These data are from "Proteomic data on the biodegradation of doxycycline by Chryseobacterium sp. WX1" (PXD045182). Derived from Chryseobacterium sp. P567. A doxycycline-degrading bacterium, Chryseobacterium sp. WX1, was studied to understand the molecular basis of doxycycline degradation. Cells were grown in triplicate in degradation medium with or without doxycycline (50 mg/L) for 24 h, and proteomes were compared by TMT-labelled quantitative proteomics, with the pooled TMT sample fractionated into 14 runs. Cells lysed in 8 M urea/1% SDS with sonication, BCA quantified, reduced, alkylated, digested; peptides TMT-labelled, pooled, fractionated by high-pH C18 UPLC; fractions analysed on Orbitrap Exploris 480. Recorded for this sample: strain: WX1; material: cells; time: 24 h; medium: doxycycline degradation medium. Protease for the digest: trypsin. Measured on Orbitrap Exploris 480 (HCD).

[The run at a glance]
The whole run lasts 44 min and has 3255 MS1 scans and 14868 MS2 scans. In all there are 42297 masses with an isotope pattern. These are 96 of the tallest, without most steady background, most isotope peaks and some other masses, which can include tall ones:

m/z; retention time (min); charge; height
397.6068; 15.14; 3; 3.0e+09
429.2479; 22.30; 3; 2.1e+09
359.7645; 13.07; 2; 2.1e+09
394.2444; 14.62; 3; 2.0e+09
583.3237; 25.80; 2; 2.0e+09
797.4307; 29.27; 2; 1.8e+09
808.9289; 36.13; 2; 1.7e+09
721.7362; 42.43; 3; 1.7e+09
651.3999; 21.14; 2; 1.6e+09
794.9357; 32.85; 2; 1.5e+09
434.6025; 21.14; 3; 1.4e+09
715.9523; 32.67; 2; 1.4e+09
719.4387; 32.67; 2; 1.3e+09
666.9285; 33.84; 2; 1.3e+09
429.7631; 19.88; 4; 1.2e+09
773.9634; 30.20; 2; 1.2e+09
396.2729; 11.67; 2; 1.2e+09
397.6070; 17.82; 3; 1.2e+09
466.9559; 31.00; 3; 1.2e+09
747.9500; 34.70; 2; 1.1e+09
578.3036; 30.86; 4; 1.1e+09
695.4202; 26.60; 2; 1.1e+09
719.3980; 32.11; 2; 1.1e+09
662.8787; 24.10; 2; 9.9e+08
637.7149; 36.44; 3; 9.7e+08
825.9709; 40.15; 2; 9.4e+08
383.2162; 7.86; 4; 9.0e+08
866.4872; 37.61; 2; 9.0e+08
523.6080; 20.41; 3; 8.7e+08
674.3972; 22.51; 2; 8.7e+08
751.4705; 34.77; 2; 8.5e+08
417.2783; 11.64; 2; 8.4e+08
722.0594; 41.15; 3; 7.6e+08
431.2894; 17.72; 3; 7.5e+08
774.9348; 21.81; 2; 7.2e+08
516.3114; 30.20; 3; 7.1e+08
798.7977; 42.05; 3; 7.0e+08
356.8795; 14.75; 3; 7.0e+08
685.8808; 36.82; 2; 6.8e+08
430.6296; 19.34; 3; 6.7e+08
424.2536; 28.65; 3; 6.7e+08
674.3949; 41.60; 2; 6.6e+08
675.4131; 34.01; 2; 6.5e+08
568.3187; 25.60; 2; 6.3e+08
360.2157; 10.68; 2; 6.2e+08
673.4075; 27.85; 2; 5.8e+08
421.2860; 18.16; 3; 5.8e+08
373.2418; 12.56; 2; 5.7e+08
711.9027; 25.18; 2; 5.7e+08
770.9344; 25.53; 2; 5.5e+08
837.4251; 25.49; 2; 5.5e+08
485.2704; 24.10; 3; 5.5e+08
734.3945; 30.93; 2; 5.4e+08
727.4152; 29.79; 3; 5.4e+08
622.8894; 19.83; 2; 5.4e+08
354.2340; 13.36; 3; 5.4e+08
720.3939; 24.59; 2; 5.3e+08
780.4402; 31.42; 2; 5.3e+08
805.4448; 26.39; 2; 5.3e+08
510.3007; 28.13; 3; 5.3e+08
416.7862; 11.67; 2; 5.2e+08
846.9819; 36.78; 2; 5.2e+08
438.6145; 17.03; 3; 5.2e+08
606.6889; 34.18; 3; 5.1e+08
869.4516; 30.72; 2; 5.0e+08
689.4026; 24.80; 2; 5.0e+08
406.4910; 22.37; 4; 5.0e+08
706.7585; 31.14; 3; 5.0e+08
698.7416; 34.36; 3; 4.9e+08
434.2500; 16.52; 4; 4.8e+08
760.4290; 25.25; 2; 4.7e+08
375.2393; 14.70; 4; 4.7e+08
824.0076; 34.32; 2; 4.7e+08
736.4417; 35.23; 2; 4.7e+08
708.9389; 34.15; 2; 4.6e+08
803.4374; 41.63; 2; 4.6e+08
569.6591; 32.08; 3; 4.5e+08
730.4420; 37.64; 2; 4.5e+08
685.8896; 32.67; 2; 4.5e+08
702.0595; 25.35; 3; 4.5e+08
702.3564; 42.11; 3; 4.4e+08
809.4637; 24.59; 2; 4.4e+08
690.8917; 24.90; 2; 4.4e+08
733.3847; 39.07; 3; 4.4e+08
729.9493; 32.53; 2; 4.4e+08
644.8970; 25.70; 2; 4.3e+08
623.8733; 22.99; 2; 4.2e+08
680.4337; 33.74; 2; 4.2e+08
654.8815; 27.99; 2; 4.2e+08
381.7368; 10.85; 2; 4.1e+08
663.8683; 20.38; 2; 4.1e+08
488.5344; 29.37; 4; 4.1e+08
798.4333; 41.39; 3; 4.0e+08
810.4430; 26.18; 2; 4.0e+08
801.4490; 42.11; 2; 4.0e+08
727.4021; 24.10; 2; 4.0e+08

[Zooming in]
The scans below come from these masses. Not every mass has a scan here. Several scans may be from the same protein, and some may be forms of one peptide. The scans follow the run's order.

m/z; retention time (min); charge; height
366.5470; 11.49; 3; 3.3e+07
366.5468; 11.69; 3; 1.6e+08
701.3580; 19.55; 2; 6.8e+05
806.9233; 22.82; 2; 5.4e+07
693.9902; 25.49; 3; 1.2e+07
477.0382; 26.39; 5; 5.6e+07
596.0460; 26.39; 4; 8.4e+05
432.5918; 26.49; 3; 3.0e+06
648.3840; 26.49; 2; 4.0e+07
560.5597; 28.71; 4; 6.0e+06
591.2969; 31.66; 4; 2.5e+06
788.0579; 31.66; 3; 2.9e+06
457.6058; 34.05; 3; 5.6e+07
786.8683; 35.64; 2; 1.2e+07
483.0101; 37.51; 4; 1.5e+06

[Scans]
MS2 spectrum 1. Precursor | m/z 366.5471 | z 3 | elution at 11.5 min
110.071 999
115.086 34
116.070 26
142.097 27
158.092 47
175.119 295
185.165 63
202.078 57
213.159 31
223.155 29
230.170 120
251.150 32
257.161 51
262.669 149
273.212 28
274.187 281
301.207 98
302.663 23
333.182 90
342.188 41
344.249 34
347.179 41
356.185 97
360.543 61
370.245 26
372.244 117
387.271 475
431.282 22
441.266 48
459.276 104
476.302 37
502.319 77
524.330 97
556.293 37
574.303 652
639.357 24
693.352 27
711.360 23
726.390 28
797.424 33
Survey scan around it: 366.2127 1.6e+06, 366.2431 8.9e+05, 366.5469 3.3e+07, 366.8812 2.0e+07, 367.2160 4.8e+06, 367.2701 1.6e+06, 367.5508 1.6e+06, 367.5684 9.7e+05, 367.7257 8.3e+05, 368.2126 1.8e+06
Putative peptide: [TMT6plex]-AASDHLVR
ID confidence: 99%
Source protein: dTDP-glucose 4,6-dehydratase (rfbB, A0AAJ1VJY9, Chryseobacterium gambrini)
Explained peaks: Imm-H (110.071), y1-NH3 (158.092), y1 (175.119), internal LV-CO (185.165), internal LV (213.159), internal HL-CO (223.155), intact tag (230.170), internal HL (251.150), y2-NH3 (257.161), y4^2+ (262.669), a1 (273.212), y2 (274.187), b1 (301.207), a2 (344.249), b5-H2O^2+ (347.179), b5^2+ (356.185), p-H2O^3+ (360.543), y3-NH3 (370.245), b2 (372.244), y3 (387.271), a3 (431.282), b3-H2O (441.266), b3 (459.276), y4 (524.330), b4-H2O (556.293), b4 (574.303), y5 (639.357), b5-H2O (693.352), b5 (711.360), y6 (726.390), y7 (797.424)

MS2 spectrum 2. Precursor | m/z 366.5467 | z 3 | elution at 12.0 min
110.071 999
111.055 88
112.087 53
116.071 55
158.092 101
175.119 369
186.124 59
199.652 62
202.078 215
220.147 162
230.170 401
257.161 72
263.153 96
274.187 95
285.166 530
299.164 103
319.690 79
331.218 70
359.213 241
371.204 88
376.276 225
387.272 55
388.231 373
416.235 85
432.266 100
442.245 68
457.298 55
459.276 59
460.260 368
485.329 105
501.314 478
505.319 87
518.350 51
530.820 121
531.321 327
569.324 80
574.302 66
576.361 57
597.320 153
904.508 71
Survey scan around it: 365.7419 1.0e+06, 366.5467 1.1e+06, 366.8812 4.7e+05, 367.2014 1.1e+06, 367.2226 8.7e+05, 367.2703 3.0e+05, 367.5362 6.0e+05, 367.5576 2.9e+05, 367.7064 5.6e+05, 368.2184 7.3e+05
Same precursor as scan 1. The peaks in common include that scan's b3, b4, y1, y2 and y3.
Putative peptide: [TMT6plex]-AASDHLVR
ID confidence: 98%
Source protein: dTDP-glucose 4,6-dehydratase (rfbB, A0AAJ1VJY9, Chryseobacterium gambrini)
Explained peaks: Imm-H (110.071), Imm-R-NH3 (112.087), y1-NH3 (158.092), y1 (175.119), intact tag (230.170), y2-NH3 (257.161), y2 (274.187), y3 (387.272), b3 (459.276), b4 (574.302)

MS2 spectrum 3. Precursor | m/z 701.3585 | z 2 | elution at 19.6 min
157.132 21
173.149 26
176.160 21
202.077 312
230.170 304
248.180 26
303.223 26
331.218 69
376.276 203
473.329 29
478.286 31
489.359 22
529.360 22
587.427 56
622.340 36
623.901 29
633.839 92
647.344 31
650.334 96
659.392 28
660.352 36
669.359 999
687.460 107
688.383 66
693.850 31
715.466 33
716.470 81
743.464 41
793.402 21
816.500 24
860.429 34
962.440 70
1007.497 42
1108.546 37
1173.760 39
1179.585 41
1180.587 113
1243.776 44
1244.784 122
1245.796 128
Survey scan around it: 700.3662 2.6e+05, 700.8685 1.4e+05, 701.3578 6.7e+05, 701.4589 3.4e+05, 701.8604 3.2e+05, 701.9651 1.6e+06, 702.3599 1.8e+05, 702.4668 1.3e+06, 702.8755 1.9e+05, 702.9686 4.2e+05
Putative peptide: [TMT6plex]-TFGDM[Oxidation]NDK[TMT6plex]
ID confidence: 65%
Source protein: 4Fe-4S dicluster domain-containing protein (EU348_18225, A0A411DRM4, Chryseobacterium indologenes), if the peptide is right
Explained peaks: intact tag (230.170), a1 (303.223), b1 (331.218), y1 (376.276), b2 (478.286), a4 (622.340), b4 (650.334), p-CH4SO^2+ (669.359), y4-CH4SO (688.383), y6-CH4SO (860.429), b7-CH4SO (962.440), y7-CH4SO (1007.497)

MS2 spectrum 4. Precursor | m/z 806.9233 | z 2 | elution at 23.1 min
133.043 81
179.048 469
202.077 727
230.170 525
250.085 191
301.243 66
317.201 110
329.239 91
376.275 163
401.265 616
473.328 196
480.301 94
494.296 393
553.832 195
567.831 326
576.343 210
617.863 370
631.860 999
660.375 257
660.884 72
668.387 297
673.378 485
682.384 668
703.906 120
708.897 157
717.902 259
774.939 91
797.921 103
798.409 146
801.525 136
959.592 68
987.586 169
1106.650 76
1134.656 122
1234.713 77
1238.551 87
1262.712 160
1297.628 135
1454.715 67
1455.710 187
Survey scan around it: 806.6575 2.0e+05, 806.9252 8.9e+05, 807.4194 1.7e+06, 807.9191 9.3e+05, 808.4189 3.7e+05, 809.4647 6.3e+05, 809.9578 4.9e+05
Putative peptide: [TMT6plex]-VK[TMT6plex]DGEFQTAC[Carbamidomethyl]
ID confidence: 99%
Source protein: 4Fe-4S dicluster domain-containing protein (EU348_18225, A0A411DRM4, Chryseobacterium indologenes)
Explained peaks: Imm-C(cam) (133.043), y1 (179.048), intact tag (230.170), y2 (250.085), a1 (301.243), b1 (329.239), b5^2+ (494.296), b6^2+ (567.831), b7^2+ (631.860), b8-H2O^2+ (673.378), b8^2+ (682.384), b9-H2O^2+ (708.897), b9^2+ (717.902), p-H2O^2+ (797.921), p-NH3^2+ (798.409), b3 (801.525), a5 (959.592), b5 (987.586), b6 (1134.656), a7 (1234.713), b7 (1262.712)

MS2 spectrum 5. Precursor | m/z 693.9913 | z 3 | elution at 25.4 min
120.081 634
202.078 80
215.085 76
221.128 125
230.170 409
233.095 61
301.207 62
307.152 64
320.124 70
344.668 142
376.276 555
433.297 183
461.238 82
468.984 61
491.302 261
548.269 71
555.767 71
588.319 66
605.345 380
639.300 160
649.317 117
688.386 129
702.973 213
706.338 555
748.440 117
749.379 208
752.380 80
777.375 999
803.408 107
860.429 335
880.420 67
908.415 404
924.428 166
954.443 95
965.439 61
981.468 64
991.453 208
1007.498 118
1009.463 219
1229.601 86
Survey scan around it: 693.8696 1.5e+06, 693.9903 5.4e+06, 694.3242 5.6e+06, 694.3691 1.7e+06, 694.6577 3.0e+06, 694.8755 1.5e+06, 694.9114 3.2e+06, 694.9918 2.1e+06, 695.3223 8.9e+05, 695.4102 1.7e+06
Putative peptide: [TMT6plex]-AC[Carbamidomethyl]STGAMTFGDM[Oxidation]NDK[TMT6plex]
ID confidence: 99%
Source protein: 4Fe-4S dicluster domain-containing protein (EU348_18225, A0A411DRM4, Chryseobacterium indologenes)
Explained peaks: Imm-F (120.081), internal MT-H2O (215.085), intact tag (230.170), internal MT (233.095), b1 (301.207), internal FGD (320.124), y1 (376.276), b2 (461.238), y2 (491.302), b3 (548.269), y3-NH3 (588.319), y3 (605.345), b4 (649.317), y4-CH4SO (688.386), b5 (706.338), a6 (749.379), y4 (752.380), b6 (777.375), y5-CH4SO (803.408), y6-CH4SO (860.429), a7 (880.420), b7 (908.415), y6 (924.428), a8 (981.468), b8-H2O (991.453), y7-CH4SO (1007.498), b8 (1009.463)

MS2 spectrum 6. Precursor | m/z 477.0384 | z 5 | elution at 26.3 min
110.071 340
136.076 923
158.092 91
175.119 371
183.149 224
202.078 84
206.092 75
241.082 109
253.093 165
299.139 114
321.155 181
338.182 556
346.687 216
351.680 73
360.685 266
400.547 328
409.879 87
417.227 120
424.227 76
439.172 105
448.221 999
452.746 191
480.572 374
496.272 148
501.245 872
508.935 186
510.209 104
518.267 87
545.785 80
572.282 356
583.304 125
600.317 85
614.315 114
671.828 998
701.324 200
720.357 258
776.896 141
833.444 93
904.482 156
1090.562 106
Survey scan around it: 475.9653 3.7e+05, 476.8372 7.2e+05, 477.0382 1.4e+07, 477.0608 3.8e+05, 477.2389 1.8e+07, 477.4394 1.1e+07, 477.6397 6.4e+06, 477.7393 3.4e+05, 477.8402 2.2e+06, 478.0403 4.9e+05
Putative peptide: [TMT6plex]-HESHLAWHDPLQEAYYR
ID confidence: 99%
Source protein: OmpA family protein (EU348_05915, A0A411DK75, Chryseobacterium indologenes)
Explained peaks: Imm-H (110.071), Imm-Y (136.076), y1-NH3 (158.092), y1 (175.119), internal HD (253.093), y2-NH3 (321.155), y2 (338.182), b4-H2O^2+ (351.680), b4^2+ (360.685), b8^3+ (409.879), b5^2+ (417.227), internal WHD (439.172), b9^3+ (448.221), b6^2+ (452.746), b10^3+ (480.572), b2 (496.272), y3 (501.245), internal AWHD (510.209), b11^3+ (518.267), b7^2+ (545.785), y4 (572.282), b3 (583.304), b8^2+ (614.315), b9^2+ (671.828), y5 (701.324), b4 (720.357), b11^2+ (776.896), b5 (833.444), b6 (904.482), b7 (1090.562)

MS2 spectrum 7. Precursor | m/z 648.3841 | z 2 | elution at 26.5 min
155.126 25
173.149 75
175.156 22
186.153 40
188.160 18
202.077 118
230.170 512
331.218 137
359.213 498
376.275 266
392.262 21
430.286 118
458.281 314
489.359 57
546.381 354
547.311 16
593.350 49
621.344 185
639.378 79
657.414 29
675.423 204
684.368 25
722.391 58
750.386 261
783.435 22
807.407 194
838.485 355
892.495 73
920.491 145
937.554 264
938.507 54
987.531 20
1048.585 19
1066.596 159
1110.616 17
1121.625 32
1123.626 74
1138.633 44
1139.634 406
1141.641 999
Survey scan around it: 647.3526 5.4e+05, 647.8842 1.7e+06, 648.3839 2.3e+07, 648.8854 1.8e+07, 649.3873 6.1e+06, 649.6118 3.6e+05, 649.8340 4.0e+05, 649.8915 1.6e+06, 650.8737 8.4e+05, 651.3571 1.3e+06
Putative peptide: [TMT6plex]-EVYEGLK[TMT6plex]
ID confidence: 99%
Source protein: 4Fe-4S dicluster domain-containing protein (EU348_18225, A0A411DRM4, Chryseobacterium indologenes)
Explained peaks: intact tag (230.170), a1 (331.218), b1 (359.213), y1 (376.275), a2 (430.286), b2 (458.281), y2 (489.359), y3 (546.381), a3 (593.350), b3 (621.344), p-H2O^2+ (639.378), y4-H2O (657.414), y4 (675.423), a4 (722.391), b4 (750.386), b5 (807.407), y5 (838.485), a6 (892.495), b6 (920.491), y6 (937.554)

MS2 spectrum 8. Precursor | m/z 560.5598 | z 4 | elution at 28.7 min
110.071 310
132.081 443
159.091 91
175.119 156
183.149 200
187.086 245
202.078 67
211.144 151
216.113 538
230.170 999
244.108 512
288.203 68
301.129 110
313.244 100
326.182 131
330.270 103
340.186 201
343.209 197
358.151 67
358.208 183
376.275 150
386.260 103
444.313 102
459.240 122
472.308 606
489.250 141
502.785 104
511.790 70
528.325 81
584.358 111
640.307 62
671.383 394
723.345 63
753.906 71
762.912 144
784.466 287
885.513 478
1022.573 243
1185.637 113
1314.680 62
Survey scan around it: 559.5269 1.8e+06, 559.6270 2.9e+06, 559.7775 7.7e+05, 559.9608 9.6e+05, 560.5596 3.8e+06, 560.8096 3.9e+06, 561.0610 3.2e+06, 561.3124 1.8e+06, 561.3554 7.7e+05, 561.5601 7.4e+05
Putative peptide: GWNK[TMT6plex]PLEYHTISGALPAR
ID confidence: 99%
Source protein: 4Fe-4S dicluster domain-containing protein (EU348_18225, A0A411DRM4, Chryseobacterium indologenes)
Explained peaks: Imm-H (110.071), Imm-W (159.091), y1 (175.119), internal PL-CO (183.149), internal PL (211.144), a2 (216.113), intact tag (230.170), b2 (244.108), internal WN (301.129), y3-NH3 (326.182), internal PLE (340.186), y3 (343.209), b3 (358.151), b4^2+ (358.208), internal NK[TMT6plex]-CO (444.313), internal NK[TMT6plex] (472.308), y10-H2O^2+ (502.785), y10^2+ (511.790), internal PLEYH (640.307), y7 (671.383), y14-H2O^2+ (753.906), y14^2+ (762.912), y8 (784.466), y9 (885.513), y10 (1022.573), y11 (1185.637), y12 (1314.680)

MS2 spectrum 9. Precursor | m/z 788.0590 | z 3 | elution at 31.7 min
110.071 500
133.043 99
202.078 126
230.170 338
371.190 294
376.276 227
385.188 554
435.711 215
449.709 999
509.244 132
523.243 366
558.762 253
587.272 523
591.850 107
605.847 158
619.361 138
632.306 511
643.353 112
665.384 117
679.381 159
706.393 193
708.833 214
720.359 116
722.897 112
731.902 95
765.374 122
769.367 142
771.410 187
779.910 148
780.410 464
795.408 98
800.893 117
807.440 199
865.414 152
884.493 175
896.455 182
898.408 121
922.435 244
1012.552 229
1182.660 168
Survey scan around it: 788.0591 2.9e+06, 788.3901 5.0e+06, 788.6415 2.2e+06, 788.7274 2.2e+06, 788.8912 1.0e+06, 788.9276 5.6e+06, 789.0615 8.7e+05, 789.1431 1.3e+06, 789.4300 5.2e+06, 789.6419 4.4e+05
Putative peptide: [TMT6plex]-TGEDHEFAGIQLQNTLM[Oxidation]GR
ID confidence: 90%
Source protein: 4Fe-4S dicluster domain-containing protein (EU348_18225, A0A411DRM4, Chryseobacterium indologenes)
Explained peaks: Imm-H (110.071), intact tag (230.170), b5^2+ (385.188), b6^2+ (449.709), b7^2+ (523.243), b8^2+ (558.762), b9^2+ (587.272), b4 (632.306), y6-CH4SO (643.353), b5 (769.367), y7-CH4SO (771.410), y8-CH4SO (884.493), b6 (898.408), y9-CH4SO (1012.552), y11-CH4SO (1182.660)

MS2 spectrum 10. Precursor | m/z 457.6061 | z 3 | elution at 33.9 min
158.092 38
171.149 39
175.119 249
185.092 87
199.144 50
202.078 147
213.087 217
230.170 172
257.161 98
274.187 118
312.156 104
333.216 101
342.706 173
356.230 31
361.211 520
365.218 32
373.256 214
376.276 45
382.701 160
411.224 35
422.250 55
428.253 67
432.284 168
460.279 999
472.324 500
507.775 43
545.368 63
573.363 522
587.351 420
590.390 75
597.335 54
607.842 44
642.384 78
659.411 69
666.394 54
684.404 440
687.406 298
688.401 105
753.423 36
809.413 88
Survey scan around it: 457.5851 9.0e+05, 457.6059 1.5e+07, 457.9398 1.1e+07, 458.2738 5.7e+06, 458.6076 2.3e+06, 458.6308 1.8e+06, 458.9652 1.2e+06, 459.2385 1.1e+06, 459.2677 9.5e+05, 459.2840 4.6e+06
Putative peptide: [TMT6plex]-MVLNPDVVVR
ID confidence: 99%
Source protein: 4Fe-4S dicluster domain-containing protein (EU348_18225, A0A411DRM4, Chryseobacterium indologenes)
Explained peaks: y1-NH3 (158.092), internal VV-CO (171.149), y1 (175.119), internal PD-CO (185.092), internal VV (199.144), internal PD (213.087), intact tag (230.170), y2-NH3 (257.161), y2 (274.187), internal PDV (312.156), a1 (333.216), y6^2+ (342.706), y3-NH3 (356.230), b1 (361.211), y3 (373.256), internal PDVV (411.224), a2 (432.284), b2 (460.279), y4 (472.324), a3 (545.368), b3 (573.363), y5 (587.351), a4 (659.411), y6-H2O (666.394), y6 (684.404), b4 (687.406)

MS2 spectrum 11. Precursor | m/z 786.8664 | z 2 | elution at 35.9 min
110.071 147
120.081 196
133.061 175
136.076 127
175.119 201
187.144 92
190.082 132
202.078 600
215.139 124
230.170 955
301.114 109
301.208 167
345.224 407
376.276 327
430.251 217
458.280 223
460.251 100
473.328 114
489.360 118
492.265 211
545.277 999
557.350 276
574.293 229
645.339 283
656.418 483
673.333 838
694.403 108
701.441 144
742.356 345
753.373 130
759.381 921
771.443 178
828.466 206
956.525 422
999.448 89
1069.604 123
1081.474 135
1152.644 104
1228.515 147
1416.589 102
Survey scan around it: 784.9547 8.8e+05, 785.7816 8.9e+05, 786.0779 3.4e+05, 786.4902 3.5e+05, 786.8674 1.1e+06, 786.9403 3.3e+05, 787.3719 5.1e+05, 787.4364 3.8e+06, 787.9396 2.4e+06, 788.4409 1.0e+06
Putative peptide: [TMT6plex]-FDFNMN[Deamidated]NDLGR
ID confidence: 98%
Source protein: 4Fe-4S dicluster domain-containing protein (EU348_18225, A0A411DRM4, Chryseobacterium indologenes)
Explained peaks: Imm-F (120.081), y1 (175.119), intact tag (230.170), y3 (345.224), y4 (460.251), b2 (492.265), y5 (574.293), b4 (753.373), b6 (999.448), y9 (1081.474), b8 (1228.515)

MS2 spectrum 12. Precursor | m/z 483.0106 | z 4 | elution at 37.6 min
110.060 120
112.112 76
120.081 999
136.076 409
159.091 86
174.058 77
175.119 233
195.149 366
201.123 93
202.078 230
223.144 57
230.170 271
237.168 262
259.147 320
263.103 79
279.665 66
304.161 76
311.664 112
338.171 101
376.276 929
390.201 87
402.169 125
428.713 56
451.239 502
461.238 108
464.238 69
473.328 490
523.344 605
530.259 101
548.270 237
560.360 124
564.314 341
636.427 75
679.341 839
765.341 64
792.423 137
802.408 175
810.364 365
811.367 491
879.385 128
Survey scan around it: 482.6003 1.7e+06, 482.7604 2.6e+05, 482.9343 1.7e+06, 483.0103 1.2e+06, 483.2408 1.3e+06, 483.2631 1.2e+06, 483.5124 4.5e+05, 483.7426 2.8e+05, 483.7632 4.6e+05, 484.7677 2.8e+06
Putative peptide: [TMT6plex]-M[Oxidation]SWDNYLTISPK[TMT6plex]
ID confidence: 99%
Source protein: 4Fe-4S dicluster domain-containing protein (EU348_18225, A0A411DRM4, Chryseobacterium indologenes)
Explained peaks: Imm-Y (136.076), Imm-W (159.091), intact tag (230.170), y2^2+ (237.168), y1 (376.276), b2 (464.238), y2 (473.328), y3 (560.360), b4 (765.341), b5 (879.385)

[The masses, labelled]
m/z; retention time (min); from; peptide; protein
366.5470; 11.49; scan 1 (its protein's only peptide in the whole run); [TMT6plex]-AASDHLVR; rfbB (rests on one peptide)
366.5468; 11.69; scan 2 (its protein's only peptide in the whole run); [TMT6plex]-AASDHLVR; rfbB (rests on one peptide)
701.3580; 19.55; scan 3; [TMT6plex]-TFGDM[Oxidation]NDK[TMT6plex] (uncertain); 4Fe-4S dicluster domain-containing protein (A0A411DRM4), if the peptide is right
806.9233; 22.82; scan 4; [TMT6plex]-VK[TMT6plex]DGEFQTAC[Carbamidomethyl]; 4Fe-4S dicluster domain-containing protein (A0A411DRM4)
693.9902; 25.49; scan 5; [TMT6plex]-AC[Carbamidomethyl]STGAMTFGDM[Oxidation]NDK[TMT6plex]; 4Fe-4S dicluster domain-containing protein (A0A411DRM4)
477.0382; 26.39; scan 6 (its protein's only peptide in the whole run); [TMT6plex]-HESHLAWHDPLQEAYYR; OmpA family protein (A0A411DK75) (rests on one peptide)
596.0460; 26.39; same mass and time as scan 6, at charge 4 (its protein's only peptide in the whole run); [TMT6plex]-HESHLAWHDPLQEAYYR; OmpA family protein (A0A411DK75) (rests on one peptide)
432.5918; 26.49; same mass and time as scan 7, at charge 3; [TMT6plex]-EVYEGLK[TMT6plex]; 4Fe-4S dicluster domain-containing protein (A0A411DRM4)
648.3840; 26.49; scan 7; [TMT6plex]-EVYEGLK[TMT6plex]; 4Fe-4S dicluster domain-containing protein (A0A411DRM4)
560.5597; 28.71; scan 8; GWNK[TMT6plex]PLEYHTISGALPAR; 4Fe-4S dicluster domain-containing protein (A0A411DRM4)
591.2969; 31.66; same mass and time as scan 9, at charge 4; [TMT6plex]-TGEDHEFAGIQLQNTLM[Oxidation]GR; 4Fe-4S dicluster domain-containing protein (A0A411DRM4)
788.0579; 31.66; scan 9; [TMT6plex]-TGEDHEFAGIQLQNTLM[Oxidation]GR; 4Fe-4S dicluster domain-containing protein (A0A411DRM4)
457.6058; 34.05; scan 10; [TMT6plex]-MVLNPDVVVR; 4Fe-4S dicluster domain-containing protein (A0A411DRM4)
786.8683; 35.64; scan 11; [TMT6plex]-FDFNMN[Deamidated]NDLGR; 4Fe-4S dicluster domain-containing protein (A0A411DRM4)
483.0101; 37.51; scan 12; [TMT6plex]-M[Oxidation]SWDNYLTISPK[TMT6plex]; 4Fe-4S dicluster domain-containing protein (A0A411DRM4)

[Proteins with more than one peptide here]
- Scans 4, 5, 7, 8, 9, 10, 11 and 12: 8 peptides of 4Fe-4S dicluster domain-containing protein (EU348_18225, A0A411DRM4, Chryseobacterium indologenes). These scans cover residues 578-589, 676-694, 717-734, 805-811, 907-927, 956-965 and 968-982 of its 1020 residues. Scan 3 may belong here too.